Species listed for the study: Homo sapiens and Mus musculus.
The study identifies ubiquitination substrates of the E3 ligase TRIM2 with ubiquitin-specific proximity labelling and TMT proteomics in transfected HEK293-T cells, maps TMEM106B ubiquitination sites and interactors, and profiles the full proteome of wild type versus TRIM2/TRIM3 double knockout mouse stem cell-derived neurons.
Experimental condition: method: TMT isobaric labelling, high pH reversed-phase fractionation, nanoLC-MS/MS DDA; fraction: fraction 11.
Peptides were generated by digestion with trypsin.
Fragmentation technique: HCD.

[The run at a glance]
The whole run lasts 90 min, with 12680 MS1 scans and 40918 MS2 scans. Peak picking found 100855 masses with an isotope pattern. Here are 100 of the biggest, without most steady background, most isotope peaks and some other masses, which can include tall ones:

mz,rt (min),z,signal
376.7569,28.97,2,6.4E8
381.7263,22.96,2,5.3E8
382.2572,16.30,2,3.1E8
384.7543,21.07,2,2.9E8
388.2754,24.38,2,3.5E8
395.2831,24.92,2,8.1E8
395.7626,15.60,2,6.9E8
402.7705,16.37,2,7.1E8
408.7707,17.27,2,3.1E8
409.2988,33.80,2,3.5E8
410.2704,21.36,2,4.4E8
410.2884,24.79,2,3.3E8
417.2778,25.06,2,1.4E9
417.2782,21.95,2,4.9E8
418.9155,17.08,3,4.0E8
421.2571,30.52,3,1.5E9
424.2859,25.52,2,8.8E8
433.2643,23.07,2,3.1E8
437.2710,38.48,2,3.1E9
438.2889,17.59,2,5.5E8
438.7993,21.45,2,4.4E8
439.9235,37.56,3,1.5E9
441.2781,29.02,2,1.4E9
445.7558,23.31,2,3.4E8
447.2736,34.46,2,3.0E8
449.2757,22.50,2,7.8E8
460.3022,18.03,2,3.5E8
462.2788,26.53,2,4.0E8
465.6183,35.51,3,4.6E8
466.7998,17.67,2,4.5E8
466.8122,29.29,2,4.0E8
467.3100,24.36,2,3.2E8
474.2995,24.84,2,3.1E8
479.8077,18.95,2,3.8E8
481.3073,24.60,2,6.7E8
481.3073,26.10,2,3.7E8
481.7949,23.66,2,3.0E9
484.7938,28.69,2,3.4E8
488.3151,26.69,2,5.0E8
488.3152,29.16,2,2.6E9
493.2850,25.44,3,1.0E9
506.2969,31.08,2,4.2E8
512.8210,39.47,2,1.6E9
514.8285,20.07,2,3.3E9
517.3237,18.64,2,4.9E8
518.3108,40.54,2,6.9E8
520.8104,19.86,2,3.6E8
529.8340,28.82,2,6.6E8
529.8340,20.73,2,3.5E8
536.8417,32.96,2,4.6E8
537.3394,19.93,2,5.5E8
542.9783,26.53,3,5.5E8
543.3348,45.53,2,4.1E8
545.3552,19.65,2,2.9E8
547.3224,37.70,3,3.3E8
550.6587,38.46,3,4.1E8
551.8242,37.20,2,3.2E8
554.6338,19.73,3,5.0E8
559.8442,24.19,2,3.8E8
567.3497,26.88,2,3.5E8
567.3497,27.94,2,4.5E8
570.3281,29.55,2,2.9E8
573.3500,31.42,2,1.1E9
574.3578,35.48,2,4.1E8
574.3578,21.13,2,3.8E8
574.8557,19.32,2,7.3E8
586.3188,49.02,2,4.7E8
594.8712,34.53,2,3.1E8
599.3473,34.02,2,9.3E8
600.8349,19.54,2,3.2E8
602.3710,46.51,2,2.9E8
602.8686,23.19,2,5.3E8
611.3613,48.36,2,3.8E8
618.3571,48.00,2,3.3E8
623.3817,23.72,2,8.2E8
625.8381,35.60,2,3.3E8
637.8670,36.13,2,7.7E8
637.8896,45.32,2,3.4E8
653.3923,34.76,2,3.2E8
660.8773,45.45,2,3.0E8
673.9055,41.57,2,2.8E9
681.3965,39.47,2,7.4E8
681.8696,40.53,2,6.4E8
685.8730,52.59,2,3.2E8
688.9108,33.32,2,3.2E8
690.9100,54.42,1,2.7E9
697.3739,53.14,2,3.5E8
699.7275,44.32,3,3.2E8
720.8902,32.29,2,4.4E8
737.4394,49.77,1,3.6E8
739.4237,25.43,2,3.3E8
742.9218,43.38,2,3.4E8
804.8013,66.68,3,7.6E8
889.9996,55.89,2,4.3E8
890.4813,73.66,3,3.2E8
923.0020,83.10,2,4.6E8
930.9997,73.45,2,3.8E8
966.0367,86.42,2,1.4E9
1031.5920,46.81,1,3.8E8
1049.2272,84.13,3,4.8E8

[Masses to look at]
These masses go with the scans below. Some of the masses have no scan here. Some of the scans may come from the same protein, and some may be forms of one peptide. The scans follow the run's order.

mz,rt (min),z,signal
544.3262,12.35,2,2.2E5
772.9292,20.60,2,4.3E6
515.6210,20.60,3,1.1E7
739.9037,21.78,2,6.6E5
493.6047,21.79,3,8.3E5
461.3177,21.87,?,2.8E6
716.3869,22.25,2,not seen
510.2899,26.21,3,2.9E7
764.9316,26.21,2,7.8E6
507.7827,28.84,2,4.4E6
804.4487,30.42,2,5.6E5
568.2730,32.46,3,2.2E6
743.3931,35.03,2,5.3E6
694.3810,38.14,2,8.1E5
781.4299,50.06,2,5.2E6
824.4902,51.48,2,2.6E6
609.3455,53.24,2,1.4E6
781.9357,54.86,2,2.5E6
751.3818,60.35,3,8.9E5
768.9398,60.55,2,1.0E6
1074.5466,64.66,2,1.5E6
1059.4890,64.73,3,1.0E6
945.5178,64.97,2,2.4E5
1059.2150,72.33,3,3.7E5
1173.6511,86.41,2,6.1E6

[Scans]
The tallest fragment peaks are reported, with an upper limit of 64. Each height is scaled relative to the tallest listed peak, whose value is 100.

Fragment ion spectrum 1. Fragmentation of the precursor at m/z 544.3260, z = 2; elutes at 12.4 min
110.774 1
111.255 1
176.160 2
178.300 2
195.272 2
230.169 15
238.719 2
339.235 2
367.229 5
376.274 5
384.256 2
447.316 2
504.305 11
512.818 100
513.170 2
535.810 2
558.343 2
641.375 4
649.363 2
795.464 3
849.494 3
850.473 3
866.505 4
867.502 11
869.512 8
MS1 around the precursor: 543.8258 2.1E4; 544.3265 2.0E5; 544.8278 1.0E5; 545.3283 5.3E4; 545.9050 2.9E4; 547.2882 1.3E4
Ions assigned: -
Interpretation: unknown

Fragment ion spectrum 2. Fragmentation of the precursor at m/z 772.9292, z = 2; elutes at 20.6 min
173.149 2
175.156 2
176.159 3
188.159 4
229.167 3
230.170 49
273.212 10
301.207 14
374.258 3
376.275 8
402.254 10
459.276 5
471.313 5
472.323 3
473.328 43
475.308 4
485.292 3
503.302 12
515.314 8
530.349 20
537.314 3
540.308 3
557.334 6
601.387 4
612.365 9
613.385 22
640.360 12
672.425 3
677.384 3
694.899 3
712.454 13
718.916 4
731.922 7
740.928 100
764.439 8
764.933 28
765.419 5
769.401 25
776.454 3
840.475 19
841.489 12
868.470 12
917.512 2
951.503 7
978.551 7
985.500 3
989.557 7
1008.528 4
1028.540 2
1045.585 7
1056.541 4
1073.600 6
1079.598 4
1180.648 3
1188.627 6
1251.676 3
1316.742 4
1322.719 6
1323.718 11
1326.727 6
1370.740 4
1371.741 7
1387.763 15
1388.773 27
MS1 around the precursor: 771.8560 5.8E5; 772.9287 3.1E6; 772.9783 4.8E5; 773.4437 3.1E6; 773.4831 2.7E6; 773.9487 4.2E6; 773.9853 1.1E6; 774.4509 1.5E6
Ions assigned:
m/z 376.275: y1
m/z 473.328: y2
m/z 530.349: y3
m/z 677.384: y4
m/z 776.454: y5
m/z 301.207: b1
m/z 402.254: b2
m/z 503.302: b3
m/z 640.360: b4
m/z 769.401: b5
m/z 868.470: b6
m/z 613.385: y4-CH4SO
m/z 712.454: y5-CH4SO
m/z 978.551: y7-CH4SO
m/z 1079.598: y8-CH4SO
m/z 1180.648: y9-CH4SO
m/z 485.292: b3-H2O
m/z 951.503: b7-CH4SO
m/z 1008.528: b8-CH4SO
m/z 273.212: a1
m/z 374.258: a2
m/z 475.308: a3
m/z 612.365: a4
m/z 840.475: a6
m/z 740.928: parent-CH4SO^2
m/z 230.170: cleaved tag
Interpretation: (tmt)-ATTHEVM(ox)GPK(tmt) [0.99]
Looks chimeric with: (tmt)-GNRPGYAGAPK(tmt) [z=2] - b3 557.334, y4 601.387, y5 672.425, y8 989.557

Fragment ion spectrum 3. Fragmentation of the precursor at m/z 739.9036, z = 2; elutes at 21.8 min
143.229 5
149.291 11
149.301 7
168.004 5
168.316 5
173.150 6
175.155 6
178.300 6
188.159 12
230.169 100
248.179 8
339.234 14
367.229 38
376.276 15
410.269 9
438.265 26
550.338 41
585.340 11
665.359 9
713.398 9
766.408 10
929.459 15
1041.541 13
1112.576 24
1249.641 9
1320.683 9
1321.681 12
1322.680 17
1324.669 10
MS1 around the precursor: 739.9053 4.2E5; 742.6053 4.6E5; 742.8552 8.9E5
Ions assigned:
m/z 376.276: y1
m/z 550.338: y3
m/z 665.359: y4
m/z 766.408: y5
m/z 1041.541: y7
m/z 1112.576: y8
m/z 367.229: b1
m/z 438.265: b2
m/z 585.340: b3
m/z 713.398: b4
m/z 929.459: b6
m/z 339.234: a1
m/z 410.269: a2
m/z 230.169: cleaved tag
Interpretation: (tmt)-HAFQTDSSK(tmt) [0.99]

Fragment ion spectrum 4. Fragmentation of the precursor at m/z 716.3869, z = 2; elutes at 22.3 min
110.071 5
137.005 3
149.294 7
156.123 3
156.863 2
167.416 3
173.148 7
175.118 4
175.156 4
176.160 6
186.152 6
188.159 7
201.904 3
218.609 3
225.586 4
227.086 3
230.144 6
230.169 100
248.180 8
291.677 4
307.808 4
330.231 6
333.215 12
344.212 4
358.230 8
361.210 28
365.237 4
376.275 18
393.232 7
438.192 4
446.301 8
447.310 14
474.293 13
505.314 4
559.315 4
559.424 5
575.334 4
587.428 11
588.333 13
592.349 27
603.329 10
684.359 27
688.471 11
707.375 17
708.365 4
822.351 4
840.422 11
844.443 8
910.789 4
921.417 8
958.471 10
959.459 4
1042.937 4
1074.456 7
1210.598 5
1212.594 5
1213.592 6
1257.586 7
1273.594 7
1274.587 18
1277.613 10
Ions assigned:
m/z 376.275: y1
m/z 505.314: y2
m/z 592.349: y3
m/z 707.375: y4
m/z 958.471: y6
m/z 361.210: b1
m/z 474.293: b2
m/z 588.333: b3
m/z 840.422: b5
m/z 708.365: b4-NH3
m/z 333.215: a1
m/z 446.301: a2
m/z 110.071: imm(H)
m/z 230.169: cleaved tag
Interpretation: (tmt)-MINHDSEK(tmt) [0.99]

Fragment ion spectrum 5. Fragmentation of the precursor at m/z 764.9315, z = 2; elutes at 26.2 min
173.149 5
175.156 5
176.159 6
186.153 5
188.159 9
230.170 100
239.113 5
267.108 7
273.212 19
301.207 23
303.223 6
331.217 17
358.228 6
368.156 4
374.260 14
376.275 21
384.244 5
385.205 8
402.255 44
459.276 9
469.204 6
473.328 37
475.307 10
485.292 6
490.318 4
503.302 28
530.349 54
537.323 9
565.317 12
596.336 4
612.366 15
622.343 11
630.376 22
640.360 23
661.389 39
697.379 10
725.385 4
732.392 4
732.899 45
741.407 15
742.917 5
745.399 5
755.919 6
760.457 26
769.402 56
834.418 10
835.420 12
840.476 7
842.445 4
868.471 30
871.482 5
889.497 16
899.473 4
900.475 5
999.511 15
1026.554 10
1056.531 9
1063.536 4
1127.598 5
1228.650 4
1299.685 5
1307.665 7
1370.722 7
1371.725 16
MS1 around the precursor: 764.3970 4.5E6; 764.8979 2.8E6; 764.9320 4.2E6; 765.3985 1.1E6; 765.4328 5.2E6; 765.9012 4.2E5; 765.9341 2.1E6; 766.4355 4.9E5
Against scan 2, the neutral mass is about 16.00 Da lighter. Recurring here: scan 2's b2, b3, b4, b5, b6, y1, y2 and y3. Shifted by that mass: that scan's y4 to 661.389, y5 to 760.457.
Ions assigned:
m/z 376.275: y1
m/z 473.328: y2
m/z 530.349: y3
m/z 661.389: y4
m/z 760.457: y5
m/z 889.497: y6
m/z 1026.554: y7
m/z 1127.598: y8
m/z 1228.650: y9
m/z 301.207: b1
m/z 402.255: b2
m/z 503.302: b3
m/z 640.360: b4
m/z 769.402: b5
m/z 385.205: b5^2
m/z 868.471: b6
m/z 999.511: b7
m/z 1056.531: b8
m/z 871.482: y6-H2O
m/z 384.244: b2-H2O
m/z 485.292: b3-H2O
m/z 622.343: b4-H2O
m/z 273.212: a1
m/z 374.260: a2
m/z 475.307: a3
m/z 612.366: a4
m/z 741.407: a5
m/z 840.476: a6
m/z 755.919: parent-H2O^2
m/z 239.113: int(TH)
m/z 267.108: int(HE)
m/z 368.156: int(THE)
m/z 469.204: int(TTHE)
m/z 230.170: cleaved tag
Interpretation: (tmt)-ATTHEVMGPK(tmt) [0.99]

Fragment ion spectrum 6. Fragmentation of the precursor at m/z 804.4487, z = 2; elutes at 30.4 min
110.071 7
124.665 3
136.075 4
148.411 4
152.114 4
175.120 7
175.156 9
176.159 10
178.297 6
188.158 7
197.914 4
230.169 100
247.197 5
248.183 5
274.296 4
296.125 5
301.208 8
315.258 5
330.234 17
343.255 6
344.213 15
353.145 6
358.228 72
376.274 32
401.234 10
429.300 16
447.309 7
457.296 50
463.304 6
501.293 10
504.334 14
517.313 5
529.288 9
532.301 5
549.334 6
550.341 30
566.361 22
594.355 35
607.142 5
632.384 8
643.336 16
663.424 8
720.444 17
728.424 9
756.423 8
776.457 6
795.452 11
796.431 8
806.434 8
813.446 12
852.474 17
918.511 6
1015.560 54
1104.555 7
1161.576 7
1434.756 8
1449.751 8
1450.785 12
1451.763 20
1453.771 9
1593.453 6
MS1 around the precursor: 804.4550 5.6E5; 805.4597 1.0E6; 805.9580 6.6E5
Ions assigned:
m/z 376.274: y1
m/z 447.309: y2
m/z 504.334: y3
m/z 632.384: y4
m/z 795.452: y5
m/z 852.474: y6
m/z 344.213: b1
m/z 401.234: b2
m/z 529.288: b3
m/z 643.336: b4
m/z 756.423: b5
m/z 813.446: b6
m/z 1104.555: b8
m/z 1161.576: b9
m/z 429.300: y2-H2O
m/z 501.293: a3
m/z 728.424: a5
m/z 136.075: imm(Y)
m/z 230.169: cleaved tag
Interpretation: (tmt)-NGQNLGYQGAK(tmt) [0.99]

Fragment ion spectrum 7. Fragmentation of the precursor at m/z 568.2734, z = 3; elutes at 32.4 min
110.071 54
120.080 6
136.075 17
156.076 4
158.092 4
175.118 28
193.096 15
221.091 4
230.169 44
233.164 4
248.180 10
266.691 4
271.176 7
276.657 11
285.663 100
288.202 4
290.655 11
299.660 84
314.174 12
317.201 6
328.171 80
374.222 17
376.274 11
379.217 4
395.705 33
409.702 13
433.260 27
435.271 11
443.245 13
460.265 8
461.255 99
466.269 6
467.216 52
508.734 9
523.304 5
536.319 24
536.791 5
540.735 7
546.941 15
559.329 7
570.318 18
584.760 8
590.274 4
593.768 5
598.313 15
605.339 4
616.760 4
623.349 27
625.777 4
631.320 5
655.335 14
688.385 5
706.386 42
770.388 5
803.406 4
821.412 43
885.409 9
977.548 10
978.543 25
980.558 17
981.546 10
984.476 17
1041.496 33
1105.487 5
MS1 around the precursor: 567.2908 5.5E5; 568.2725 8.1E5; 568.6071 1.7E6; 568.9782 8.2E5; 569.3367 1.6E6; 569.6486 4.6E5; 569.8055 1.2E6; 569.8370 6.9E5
Ions assigned:
m/z 175.118: y1
m/z 288.202: y2
m/z 435.271: y3
m/z 536.319: y4
m/z 623.349: y5
m/z 770.388: y6
m/z 885.409: y7
m/z 1105.487: y9
m/z 317.201: b1
m/z 374.222: b2
m/z 461.255: b3
m/z 598.313: b4
m/z 299.660: b4^2
m/z 655.335: b5
m/z 328.171: b5^2
m/z 409.702: b6^2
m/z 467.216: b7^2
m/z 540.735: b8^2
m/z 158.092: y1-NH3
m/z 271.176: y2-NH3
m/z 605.339: y5-H2O
m/z 706.386: y6-CH4SO
m/z 821.412: y7-CH4SO
m/z 984.476: y8-CH4SO
m/z 1041.496: y9-CH4SO
m/z 443.245: b3-H2O
m/z 290.655: b4-H2O^2
m/z 433.260: a3
m/z 570.318: a4
m/z 546.941: parent-CH4SO^3
m/z 193.096: int(GY-CO)
m/z 221.091: int(GY)
m/z 110.071: imm(H)
m/z 120.080: imm(F)
m/z 136.075: imm(Y)
m/z 230.169: cleaved tag
Interpretation: (tmt)-SGSHGYDM(ox)STFIR [0.99]

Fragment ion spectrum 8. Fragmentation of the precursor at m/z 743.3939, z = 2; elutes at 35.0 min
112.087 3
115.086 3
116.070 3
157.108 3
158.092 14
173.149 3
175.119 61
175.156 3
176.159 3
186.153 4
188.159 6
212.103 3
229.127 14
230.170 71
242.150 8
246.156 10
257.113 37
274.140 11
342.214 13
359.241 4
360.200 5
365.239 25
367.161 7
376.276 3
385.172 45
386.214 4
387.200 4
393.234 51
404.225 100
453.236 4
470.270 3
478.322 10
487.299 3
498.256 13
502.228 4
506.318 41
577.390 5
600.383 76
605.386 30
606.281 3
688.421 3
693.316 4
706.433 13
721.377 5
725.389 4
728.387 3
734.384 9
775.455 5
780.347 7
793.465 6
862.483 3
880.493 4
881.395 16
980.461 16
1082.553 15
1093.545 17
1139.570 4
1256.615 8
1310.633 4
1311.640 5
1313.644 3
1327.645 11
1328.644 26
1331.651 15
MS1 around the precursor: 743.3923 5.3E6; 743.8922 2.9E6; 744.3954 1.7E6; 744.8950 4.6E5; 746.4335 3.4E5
Ions assigned:
m/z 175.119: y1
m/z 246.156: y2
m/z 404.225: y4
m/z 606.281: y6
m/z 693.316: y7
m/z 780.347: y8
m/z 881.395: y9
m/z 980.461: y10
m/z 1093.545: y11
m/z 393.234: b1
m/z 506.318: b2
m/z 605.386: b3
m/z 706.433: b4
m/z 793.465: b5
m/z 880.493: b6
m/z 1082.553: b8
m/z 1139.570: b9
m/z 157.108: y1-H2O
m/z 158.092: y1-NH3
m/z 229.127: y2-NH3
m/z 386.214: y4-H2O
m/z 387.200: y4-NH3
m/z 502.228: y5-NH3
m/z 688.421: b4-H2O
m/z 775.455: b5-H2O
m/z 862.483: b6-H2O
m/z 365.239: a1
m/z 478.322: a2
m/z 577.390: a3
m/z 734.384: parent-H2O^2
m/z 112.087: imm(R-NH3)
m/z 230.170: cleaved tag
Interpretation: (tmt)-YLVTSSSDGTAR [0.99]

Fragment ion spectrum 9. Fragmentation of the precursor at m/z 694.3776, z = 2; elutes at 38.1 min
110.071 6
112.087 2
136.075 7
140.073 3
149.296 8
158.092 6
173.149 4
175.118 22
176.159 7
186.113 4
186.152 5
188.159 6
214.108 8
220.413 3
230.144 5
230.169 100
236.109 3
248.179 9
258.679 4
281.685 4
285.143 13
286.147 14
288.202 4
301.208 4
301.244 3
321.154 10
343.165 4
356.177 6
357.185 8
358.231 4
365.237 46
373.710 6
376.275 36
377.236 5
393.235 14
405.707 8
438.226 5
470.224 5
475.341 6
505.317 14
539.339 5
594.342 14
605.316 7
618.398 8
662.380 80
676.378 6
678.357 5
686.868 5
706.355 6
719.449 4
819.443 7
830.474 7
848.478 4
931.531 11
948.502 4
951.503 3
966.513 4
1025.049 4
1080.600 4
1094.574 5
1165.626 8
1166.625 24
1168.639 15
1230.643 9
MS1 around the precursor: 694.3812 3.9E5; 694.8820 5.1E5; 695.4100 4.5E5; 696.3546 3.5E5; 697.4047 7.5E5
Ions assigned:
m/z 376.275: y1
m/z 505.317: y2
m/z 618.398: y3
m/z 719.449: y4
m/z 848.478: y5
m/z 393.235: b1
m/z 830.474: y5-H2O
m/z 931.531: y6-CH4SO
m/z 605.316: b3-CH4SO
m/z 706.355: b4-CH4SO
m/z 819.443: b5-CH4SO
m/z 365.237: a1
m/z 662.380: parent-CH4SO^2
m/z 136.075: imm(Y)
m/z 230.169: cleaved tag
Interpretation: (tmt)-YM(ox)ETIEK(tmt) [0.99]

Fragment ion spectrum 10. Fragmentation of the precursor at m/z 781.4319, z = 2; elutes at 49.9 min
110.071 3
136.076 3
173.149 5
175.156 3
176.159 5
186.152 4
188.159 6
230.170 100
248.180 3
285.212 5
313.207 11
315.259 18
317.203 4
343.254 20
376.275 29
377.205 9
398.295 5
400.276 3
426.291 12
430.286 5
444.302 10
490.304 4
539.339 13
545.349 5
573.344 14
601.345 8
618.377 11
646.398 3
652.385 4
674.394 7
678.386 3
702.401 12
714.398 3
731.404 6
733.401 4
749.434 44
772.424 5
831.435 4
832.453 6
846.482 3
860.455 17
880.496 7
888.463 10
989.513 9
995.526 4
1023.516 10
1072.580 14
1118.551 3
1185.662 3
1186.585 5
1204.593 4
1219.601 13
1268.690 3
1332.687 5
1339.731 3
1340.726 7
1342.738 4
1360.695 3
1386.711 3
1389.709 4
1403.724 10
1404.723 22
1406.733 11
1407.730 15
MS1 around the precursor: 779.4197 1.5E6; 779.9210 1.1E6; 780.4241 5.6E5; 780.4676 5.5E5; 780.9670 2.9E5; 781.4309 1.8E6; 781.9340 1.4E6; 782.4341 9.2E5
Ions assigned:
m/z 376.275: y1
m/z 539.339: y2
m/z 702.401: y3
m/z 888.463: y5
m/z 989.513: y6
m/z 1118.551: y7
m/z 1219.601: y8
m/z 343.254: b1
m/z 444.302: b2
m/z 573.344: b3
m/z 674.394: b4
m/z 860.455: b6
m/z 1023.516: b7
m/z 1186.585: b8
m/z 426.291: b2-H2O
m/z 315.259: a1
m/z 545.349: a3
m/z 646.398: a4
m/z 995.526: a7
m/z 772.424: parent-H2O^2
m/z 136.076: imm(Y)
m/z 230.170: cleaved tag
Interpretation: (tmt)-LTETGEYYK(tmt) [0.99]

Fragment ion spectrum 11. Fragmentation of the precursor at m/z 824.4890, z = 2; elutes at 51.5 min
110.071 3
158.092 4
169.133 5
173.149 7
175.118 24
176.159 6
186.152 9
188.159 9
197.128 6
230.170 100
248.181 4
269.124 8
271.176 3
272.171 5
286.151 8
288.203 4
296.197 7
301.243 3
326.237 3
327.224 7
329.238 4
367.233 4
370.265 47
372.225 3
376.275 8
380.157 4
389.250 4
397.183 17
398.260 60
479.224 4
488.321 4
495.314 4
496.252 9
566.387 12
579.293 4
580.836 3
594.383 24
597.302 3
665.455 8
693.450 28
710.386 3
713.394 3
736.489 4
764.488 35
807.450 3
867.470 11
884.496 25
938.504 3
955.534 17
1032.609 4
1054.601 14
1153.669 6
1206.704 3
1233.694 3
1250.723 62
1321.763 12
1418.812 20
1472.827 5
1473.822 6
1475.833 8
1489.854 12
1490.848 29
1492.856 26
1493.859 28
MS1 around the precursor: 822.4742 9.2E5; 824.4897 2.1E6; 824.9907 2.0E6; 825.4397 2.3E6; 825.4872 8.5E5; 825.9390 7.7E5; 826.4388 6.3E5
Ions assigned:
m/z 175.118: y1
m/z 288.203: y2
m/z 389.250: y3
m/z 488.321: y4
m/z 884.496: y8
m/z 955.534: y9
m/z 1054.601: y10
m/z 1153.669: y11
m/z 1250.723: y12
m/z 1321.763: y13
m/z 327.224: b1
m/z 398.260: b2
m/z 495.314: b3
m/z 594.383: b4
m/z 693.450: b5
m/z 764.488: b6
m/z 1032.609: b9
m/z 158.092: y1-NH3
m/z 271.176: y2-NH3
m/z 372.225: y3-NH3
m/z 713.394: y6-NH3
m/z 867.470: y8-NH3
m/z 938.504: y9-NH3
m/z 1233.694: y12-NH3
m/z 370.265: a2
m/z 566.387: a4
m/z 665.455: a5
m/z 736.489: a6
m/z 169.133: int(PV-CO)
m/z 197.128: int(PV)
m/z 269.124: int(PGN)
m/z 296.197: int(PVV)
m/z 367.233: int(APVV)
m/z 397.183: int(PGNQ)
m/z 496.252: int(PGNQV)
m/z 597.302: int(PGNQVT)
m/z 230.170: cleaved tag
Interpretation: (tmt)-PAPVVAPGNQVTLR [0.99]

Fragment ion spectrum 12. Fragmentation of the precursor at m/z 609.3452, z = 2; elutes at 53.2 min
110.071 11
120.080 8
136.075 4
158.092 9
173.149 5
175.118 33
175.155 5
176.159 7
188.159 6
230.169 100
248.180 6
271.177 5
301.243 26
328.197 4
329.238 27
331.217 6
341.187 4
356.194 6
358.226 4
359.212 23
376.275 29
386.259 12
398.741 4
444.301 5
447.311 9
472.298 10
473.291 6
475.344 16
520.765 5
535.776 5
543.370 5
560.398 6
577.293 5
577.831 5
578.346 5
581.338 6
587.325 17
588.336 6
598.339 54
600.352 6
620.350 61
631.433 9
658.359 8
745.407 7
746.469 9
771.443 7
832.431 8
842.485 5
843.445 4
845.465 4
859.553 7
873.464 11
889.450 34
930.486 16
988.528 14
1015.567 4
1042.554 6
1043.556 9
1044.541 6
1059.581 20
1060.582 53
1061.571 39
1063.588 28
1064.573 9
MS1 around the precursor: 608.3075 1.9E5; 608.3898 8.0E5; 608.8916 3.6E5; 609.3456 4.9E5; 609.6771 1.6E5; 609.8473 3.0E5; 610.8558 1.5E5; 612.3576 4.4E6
Ions assigned:
m/z 175.118: y1
m/z 620.350: y5
m/z 832.431: y7
m/z 889.450: y8
m/z 329.238: b1
m/z 386.259: b2
m/z 598.339: b4
m/z 745.407: b5
m/z 873.464: b6
m/z 930.486: b7
m/z 158.092: y1-NH3
m/z 271.177: y2-NH3
m/z 328.197: y3-NH3
m/z 301.243: a1
m/z 845.465: a6
m/z 120.080: imm(F)
m/z 230.169: cleaved tag
Interpretation: (tmt)-VGPDFQGLR [0.99]

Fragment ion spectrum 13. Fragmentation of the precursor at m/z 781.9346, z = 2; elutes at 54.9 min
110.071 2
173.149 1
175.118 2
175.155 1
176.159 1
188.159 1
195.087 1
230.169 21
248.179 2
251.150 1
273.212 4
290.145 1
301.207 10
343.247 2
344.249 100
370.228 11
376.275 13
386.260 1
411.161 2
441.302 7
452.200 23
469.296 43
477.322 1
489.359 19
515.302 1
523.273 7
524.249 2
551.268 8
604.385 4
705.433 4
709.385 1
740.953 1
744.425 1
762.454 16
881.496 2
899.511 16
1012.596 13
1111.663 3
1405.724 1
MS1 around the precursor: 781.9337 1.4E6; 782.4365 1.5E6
Ions assigned:
m/z 376.275: y1
m/z 489.359: y2
m/z 604.385: y3
m/z 705.433: y4
m/z 762.454: y5
m/z 899.511: y6
m/z 1012.596: y7
m/z 1111.663: y8
m/z 301.207: b1
m/z 452.200: b2
m/z 551.268: b3
m/z 881.496: y6-H2O
m/z 273.212: a1
m/z 523.273: a3
m/z 195.087: int(HG)
m/z 251.150: int(IH)
m/z 411.161: int(HGTD)
m/z 110.071: imm(H)
m/z 230.169: cleaved tag
Interpretation: (tmt)-AC(triox)VIHGTDLK(tmt) [0.90]

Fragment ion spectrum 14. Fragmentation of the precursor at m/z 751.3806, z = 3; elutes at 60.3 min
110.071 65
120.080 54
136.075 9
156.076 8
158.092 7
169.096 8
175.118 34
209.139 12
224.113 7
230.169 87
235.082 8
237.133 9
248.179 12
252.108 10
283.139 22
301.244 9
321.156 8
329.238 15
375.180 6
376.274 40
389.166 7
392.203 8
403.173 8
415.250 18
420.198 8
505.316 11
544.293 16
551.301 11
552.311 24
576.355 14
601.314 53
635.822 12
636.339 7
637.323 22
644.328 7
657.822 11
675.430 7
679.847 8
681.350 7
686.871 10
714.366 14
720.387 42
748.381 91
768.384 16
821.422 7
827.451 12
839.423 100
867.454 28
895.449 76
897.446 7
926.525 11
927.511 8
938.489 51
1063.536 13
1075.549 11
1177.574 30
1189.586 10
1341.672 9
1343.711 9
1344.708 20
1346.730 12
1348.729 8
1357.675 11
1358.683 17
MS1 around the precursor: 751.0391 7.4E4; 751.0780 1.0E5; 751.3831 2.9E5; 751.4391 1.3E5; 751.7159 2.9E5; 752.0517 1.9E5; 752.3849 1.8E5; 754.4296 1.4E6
Ions assigned:
m/z 175.118: y1
m/z 552.311: y4
m/z 681.350: y5
m/z 768.384: y6
m/z 839.423: y7
m/z 938.489: y8
m/z 1075.549: y9
m/z 1189.586: y10
m/z 1357.675: y12
m/z 415.250: b2
m/z 544.293: b3
m/z 601.314: b4
m/z 748.381: b5
m/z 895.449: b6
m/z 1063.536: b8
m/z 1177.574: b9
m/z 657.822: b10^2
m/z 158.092: y1-NH3
m/z 321.156: y2-NH3
m/z 821.422: y7-H2O
m/z 720.387: a5
m/z 867.454: a6
m/z 169.096: int(PA)
m/z 209.139: int(HV-CO)
m/z 224.113: int(NH-CO)
m/z 237.133: int(HV)
m/z 252.108: int(NH)
m/z 283.139: int(PAN)
m/z 389.166: int(ASET)
m/z 420.198: int(PANH)
m/z 110.071: imm(H)
m/z 120.080: imm(F)
m/z 136.075: imm(Y)
m/z 230.169: cleaved tag
m/z 1358.683: y12 13C
Interpretation: (tmt)-GQEGFFPANHVASETLYR [0.99]

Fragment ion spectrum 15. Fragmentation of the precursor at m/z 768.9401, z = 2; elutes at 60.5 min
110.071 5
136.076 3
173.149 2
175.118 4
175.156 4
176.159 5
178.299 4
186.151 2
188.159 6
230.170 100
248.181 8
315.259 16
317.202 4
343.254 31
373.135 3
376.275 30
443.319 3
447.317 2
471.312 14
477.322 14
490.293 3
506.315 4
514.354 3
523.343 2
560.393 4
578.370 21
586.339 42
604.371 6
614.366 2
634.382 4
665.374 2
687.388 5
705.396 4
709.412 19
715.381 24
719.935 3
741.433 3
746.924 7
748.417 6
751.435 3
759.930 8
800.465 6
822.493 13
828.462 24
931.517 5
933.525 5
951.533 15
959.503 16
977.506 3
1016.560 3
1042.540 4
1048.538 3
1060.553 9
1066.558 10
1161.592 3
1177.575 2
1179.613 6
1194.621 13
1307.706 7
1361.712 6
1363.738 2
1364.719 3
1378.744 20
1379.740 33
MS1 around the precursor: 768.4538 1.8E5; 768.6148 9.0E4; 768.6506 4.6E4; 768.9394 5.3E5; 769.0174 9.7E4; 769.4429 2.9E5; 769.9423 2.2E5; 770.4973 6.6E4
Ions assigned:
m/z 376.275: y1
m/z 477.322: y2
m/z 578.370: y3
m/z 709.412: y4
m/z 822.493: y5
m/z 951.533: y6
m/z 1066.558: y7
m/z 1194.621: y8
m/z 343.254: b1
m/z 471.312: b2
m/z 586.339: b3
m/z 715.381: b4
m/z 828.462: b5
m/z 959.503: b6
m/z 1060.553: b7
m/z 1161.592: b8
m/z 933.525: y6-H2O
m/z 1042.540: b7-H2O
m/z 315.259: a1
m/z 443.319: a2
m/z 687.388: a4
m/z 800.465: a5
m/z 759.930: parent-H2O^2
m/z 373.135: int(QDE)
m/z 230.170: cleaved tag
Interpretation: (tmt)-LQDELMTTK(tmt) [0.99]

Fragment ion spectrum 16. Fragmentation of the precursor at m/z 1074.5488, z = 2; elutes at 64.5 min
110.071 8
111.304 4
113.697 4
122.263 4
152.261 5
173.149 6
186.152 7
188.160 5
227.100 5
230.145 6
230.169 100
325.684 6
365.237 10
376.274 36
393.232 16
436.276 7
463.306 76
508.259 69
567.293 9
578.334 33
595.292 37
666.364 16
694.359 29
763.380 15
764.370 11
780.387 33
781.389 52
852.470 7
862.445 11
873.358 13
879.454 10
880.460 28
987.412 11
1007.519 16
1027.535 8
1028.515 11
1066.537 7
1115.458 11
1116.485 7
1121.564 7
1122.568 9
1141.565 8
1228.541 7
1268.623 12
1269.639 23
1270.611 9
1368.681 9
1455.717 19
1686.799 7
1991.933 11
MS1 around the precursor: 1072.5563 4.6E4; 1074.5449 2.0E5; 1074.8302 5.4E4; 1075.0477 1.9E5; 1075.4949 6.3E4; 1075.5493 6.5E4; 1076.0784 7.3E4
Ions assigned:
m/z 376.274: y1
m/z 463.306: y2
m/z 578.334: y3
m/z 780.387: y5
m/z 879.454: y6
m/z 1007.519: y8
m/z 1121.564: y9
m/z 1268.623: y10
m/z 393.232: b1
m/z 508.259: b2
m/z 595.292: b3
m/z 694.359: b4
m/z 781.389: b5
m/z 880.460: b6
m/z 1027.535: b7
m/z 1141.565: b8
m/z 1269.639: b10
m/z 1368.681: b11
m/z 1455.717: b12
m/z 763.380: b5-H2O
m/z 862.445: b6-H2O
m/z 365.237: a1
m/z 567.293: a3
m/z 666.364: a4
m/z 230.169: cleaved tag
m/z 1122.568: y9 13C
Interpretation: (tmt)-YDSVSVFNGAVSDDSK(tmt) [0.99]

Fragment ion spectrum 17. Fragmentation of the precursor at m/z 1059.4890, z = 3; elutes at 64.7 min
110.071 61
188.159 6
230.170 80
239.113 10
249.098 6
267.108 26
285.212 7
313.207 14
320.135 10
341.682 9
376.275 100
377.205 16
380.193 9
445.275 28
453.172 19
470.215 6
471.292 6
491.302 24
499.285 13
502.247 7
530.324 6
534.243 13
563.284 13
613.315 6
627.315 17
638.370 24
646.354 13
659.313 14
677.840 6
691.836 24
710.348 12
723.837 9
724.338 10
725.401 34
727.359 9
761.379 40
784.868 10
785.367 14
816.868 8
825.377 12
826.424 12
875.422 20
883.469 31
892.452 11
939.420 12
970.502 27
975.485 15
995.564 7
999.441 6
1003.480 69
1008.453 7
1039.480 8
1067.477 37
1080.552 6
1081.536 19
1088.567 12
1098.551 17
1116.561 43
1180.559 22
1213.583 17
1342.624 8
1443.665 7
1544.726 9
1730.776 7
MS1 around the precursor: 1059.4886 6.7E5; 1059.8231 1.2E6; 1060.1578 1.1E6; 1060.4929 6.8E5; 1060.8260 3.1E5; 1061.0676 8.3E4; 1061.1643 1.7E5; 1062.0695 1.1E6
Ions assigned:
m/z 376.275: y1
m/z 491.302: y2
m/z 638.370: y3
m/z 725.401: y4
m/z 883.469: y6
m/z 970.502: y7
m/z 1098.551: y8
m/z 1213.583: y9
m/z 1342.624: y10
m/z 1443.665: y11
m/z 1544.726: y12
m/z 1730.776: y14
m/z 377.205: b1
m/z 563.284: b2
m/z 710.348: b3
m/z 825.377: b4
m/z 939.420: b5
m/z 1067.477: b6
m/z 1180.559: b7
m/z 659.313: b8^2
m/z 723.837: b9^2
m/z 816.868: b11^2
m/z 1080.552: y8-H2O
m/z 1081.536: y8-NH3
m/z 499.285: b2-CH4SO
m/z 646.354: b3-CH4SO
m/z 761.379: b4-CH4SO
m/z 875.422: b5-CH4SO
m/z 1003.480: b6-CH4SO
m/z 1116.561: b7-CH4SO
m/z 1039.480: a6
m/z 239.113: int(HE-CO)
m/z 249.098: int(HE-H2O)
m/z 267.108: int(HE)
m/z 380.193: int(IHE)
m/z 453.172: int(HEAD)
m/z 110.071: imm(H)
m/z 230.170: cleaved tag
m/z 724.338: b9^2 13C
Interpretation: (tmt)-M(ox)WFDNQIHEADTTEDQSGTSFDK(tmt) [0.99]

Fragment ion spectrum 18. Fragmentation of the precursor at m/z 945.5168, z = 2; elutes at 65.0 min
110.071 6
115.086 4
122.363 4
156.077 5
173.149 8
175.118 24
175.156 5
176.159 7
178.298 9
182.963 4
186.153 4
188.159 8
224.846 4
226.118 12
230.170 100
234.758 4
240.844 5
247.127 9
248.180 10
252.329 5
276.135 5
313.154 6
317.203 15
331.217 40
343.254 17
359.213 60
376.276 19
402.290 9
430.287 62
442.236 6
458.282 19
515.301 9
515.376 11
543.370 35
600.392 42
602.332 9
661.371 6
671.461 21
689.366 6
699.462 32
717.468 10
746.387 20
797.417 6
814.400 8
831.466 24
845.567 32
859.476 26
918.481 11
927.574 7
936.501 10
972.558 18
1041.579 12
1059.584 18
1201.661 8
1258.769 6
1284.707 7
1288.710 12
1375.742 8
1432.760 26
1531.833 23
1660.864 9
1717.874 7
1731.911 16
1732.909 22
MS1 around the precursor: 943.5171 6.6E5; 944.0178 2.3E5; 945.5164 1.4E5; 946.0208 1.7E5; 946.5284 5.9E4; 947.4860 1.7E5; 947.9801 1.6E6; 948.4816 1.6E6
Ions assigned:
m/z 175.118: y1
m/z 918.481: y8
m/z 1201.661: y11
m/z 1288.710: y12
m/z 1375.742: y13
m/z 1432.760: y14
m/z 1531.833: y15
m/z 359.213: b1
m/z 458.282: b2
m/z 515.301: b3
m/z 602.332: b4
m/z 689.366: b5
m/z 746.387: b6
m/z 859.476: b7
m/z 972.558: b8
m/z 1059.584: b9
m/z 1284.707: b11
m/z 442.236: y4-NH3
m/z 1041.579: b9-H2O
m/z 331.217: a1
m/z 430.287: a2
m/z 661.371: a5
m/z 936.501: parent-H2O^2
m/z 226.118: int(PQ)
m/z 276.135: int(QF)
m/z 313.154: int(SPQ)
m/z 230.170: cleaved tag
Interpretation: (tmt)-EVGSSGLLSPQFQGVR [0.99]

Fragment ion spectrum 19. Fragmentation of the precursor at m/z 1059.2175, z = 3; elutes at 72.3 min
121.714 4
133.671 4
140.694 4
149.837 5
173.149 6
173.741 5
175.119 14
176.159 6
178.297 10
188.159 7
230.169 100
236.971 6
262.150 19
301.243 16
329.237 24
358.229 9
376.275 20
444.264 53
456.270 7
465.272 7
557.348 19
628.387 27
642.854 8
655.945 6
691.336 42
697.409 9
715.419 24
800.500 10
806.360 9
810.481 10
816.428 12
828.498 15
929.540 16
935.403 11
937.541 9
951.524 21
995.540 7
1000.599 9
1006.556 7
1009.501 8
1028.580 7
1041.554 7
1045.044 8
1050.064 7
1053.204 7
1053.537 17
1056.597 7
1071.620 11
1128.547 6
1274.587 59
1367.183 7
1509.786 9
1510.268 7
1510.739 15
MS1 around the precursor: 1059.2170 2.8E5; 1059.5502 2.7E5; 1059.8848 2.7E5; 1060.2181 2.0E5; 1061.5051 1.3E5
Ions assigned:
m/z 175.119: y1
m/z 262.150: y2
m/z 691.336: y6
m/z 806.360: y7
m/z 935.403: y8
m/z 1274.587: y11
m/z 816.428: y12^2
m/z 1009.501: y15^2
m/z 329.237: b1
m/z 444.264: b2
m/z 557.348: b3
m/z 628.387: b4
m/z 715.419: b5
m/z 828.498: b6
m/z 929.540: b7
m/z 1000.599: b8
m/z 1071.620: b9
m/z 951.524: b14^2
m/z 1056.597: b16^2
m/z 697.409: b5-H2O
m/z 810.481: b6-H2O
m/z 301.243: a1
m/z 800.500: a6
m/z 1053.204: parent-H2O^3
m/z 1053.537: parent-NH3^3
m/z 230.169: cleaved tag
Interpretation: (tmt)-VDLASLTAASQEEK(tmt)PIEEDATQESR [0.99]

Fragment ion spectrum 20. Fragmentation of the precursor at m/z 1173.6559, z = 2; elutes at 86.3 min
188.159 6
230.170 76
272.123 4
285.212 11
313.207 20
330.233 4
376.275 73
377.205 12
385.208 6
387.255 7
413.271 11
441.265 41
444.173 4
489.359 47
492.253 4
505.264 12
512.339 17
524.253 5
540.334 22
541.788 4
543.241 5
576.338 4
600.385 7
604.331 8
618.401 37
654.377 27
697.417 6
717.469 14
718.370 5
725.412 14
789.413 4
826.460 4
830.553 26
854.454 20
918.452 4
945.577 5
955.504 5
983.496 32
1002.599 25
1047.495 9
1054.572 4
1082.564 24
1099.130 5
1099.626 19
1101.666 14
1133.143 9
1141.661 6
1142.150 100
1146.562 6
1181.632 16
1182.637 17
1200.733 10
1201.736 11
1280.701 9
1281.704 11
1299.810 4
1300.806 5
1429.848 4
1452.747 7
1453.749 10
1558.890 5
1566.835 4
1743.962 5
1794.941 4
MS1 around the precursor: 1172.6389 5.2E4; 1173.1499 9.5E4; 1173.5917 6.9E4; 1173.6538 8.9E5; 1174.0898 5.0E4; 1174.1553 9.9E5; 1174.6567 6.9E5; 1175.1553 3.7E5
Ions assigned:
m/z 376.275: y1
m/z 489.359: y2
m/z 618.401: y3
m/z 717.469: y4
m/z 830.553: y5
m/z 945.577: y6
m/z 1002.599: y7
m/z 1101.666: y8
m/z 1200.733: y9
m/z 1299.810: y10
m/z 377.205: b1
m/z 505.264: b2
m/z 604.331: b3
m/z 718.370: b4
m/z 789.413: b5
m/z 918.452: b6
m/z 1047.495: b7
m/z 1146.562: b8
m/z 600.385: y3-H2O
m/z 441.265: b2-CH4SO
m/z 540.334: b3-CH4SO
m/z 654.377: b4-CH4SO
m/z 725.412: b5-CH4SO
m/z 854.454: b6-CH4SO
m/z 983.496: b7-CH4SO
m/z 1082.564: b8-CH4SO
m/z 1181.632: b9-CH4SO
m/z 1280.701: b10-CH4SO
m/z 1452.747: b12-CH4SO
m/z 576.338: a3
m/z 272.123: int(VGD)
m/z 385.208: int(VGDL)
m/z 444.173: int(NAEE)
m/z 230.170: cleaved tag
m/z 1182.637: b9-CH4SO 13C
m/z 1201.736: y9 13C
m/z 1281.704: b10-CH4SO 13C
m/z 1300.806: y10 13C
m/z 1453.749: b12-CH4SO 13C
Interpretation: (tmt)-M(ox)QVNAEEVVVGDLVEIK(tmt) [0.99]

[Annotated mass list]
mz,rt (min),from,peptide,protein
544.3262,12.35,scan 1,unlabelled,-
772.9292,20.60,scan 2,(tmt)-ATTHEVM(ox)GPK(tmt),Snap91
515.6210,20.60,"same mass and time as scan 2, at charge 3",(tmt)-ATTHEVM(ox)GPK(tmt),Snap91
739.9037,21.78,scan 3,(tmt)-HAFQTDSSK(tmt),Ptpn13
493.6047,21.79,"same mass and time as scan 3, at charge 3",(tmt)-HAFQTDSSK(tmt),Ptpn13
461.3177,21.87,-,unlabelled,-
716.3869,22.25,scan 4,(tmt)-MINHDSEK(tmt),Cul2
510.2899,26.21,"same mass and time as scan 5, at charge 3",(tmt)-ATTHEVMGPK(tmt),Snap91
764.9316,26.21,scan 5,(tmt)-ATTHEVMGPK(tmt),Snap91
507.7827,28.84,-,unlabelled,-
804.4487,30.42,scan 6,(tmt)-NGQNLGYQGAK(tmt),Pgghg
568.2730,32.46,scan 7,(tmt)-SGSHGYDM(ox)STFIR,Snap91
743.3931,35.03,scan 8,(tmt)-YLVTSSSDGTAR,Ahi1
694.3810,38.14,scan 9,(tmt)-YM(ox)ETIEK(tmt),Ppp1r21
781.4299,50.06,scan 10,(tmt)-LTETGEYYK(tmt),Cul2
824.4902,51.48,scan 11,(tmt)-PAPVVAPGNQVTLR,Pcolce
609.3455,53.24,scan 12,(tmt)-VGPDFQGLR,Pgghg
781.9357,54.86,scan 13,(tmt)-AC(triox)VIHGTDLK(tmt),Atp1a3
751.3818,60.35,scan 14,(tmt)-GQEGFFPANHVASETLYR,Ahi1
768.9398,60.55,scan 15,(tmt)-LQDELMTTK(tmt),Ppp1r21
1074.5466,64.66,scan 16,(tmt)-YDSVSVFNGAVSDDSK(tmt),Pcolce
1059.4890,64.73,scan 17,(tmt)-M(ox)WFDNQIHEADTTEDQSGTSFDK(tmt),Atp1a3
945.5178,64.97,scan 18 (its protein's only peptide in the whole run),(tmt)-EVGSSGLLSPQFQGVR,Khnyn (rests on one peptide)
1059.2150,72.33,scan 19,(tmt)-VDLASLTAASQEEK(tmt)PIEEDATQESR,Ptpn13
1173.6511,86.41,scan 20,(tmt)-M(ox)QVNAEEVVVGDLVEIK(tmt),Atp1a3

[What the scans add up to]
- Scans 2, 5 and 7: 2 peptides of Clathrin coat assembly protein AP180 (Snap91, Q61548). These scans cover residues 29-38 and 113-125 of its 901 residues.
- Scans 3 and 19: 2 peptides of Tyrosine-protein phosphatase non-receptor type 13 (Ptpn13, Q64512). These scans cover residues 837-845 and 2097-2121 of its 2453 residues.
- Scans 4 and 10: 2 peptides of Cullin-2 (Cul2, Q9D4H8). These scans cover residues 212-220 and 622-629 of its 745 residues.
- Scans 6 and 12: 2 peptides of Protein-glucosylgalactosylhydroxylysine glucosidase (Pgghg, Q8BP56). These scans cover residues 148-156 and 334-344 of its 690 residues.
- Scans 8 and 14: 2 peptides of Jouberin (Ahi1, Q8K3E5). These scans cover residues 518-529 and 947-964 of its 1047 residues.
- Scans 9 and 15: 2 peptides of Protein phosphatase 1 regulatory subunit 21 (Ppp1r21, Q3TDD9). These scans cover residues 165-171 and 727-735 of its 780 residues.
- Scans 11 and 16: 2 peptides of Procollagen C-endopeptidase enhancer 1 (Pcolce, Q61398). These scans cover residues 116-129 and 214-229 of its 468 residues.
- Scans 13, 17 and 20: 3 peptides of Sodium/potassium-transporting ATPase subunit alpha-3 (Atp1a3, Q6PIC6). These scans cover residues 168-184, 381-403 and 652-661 of its 1013 residues.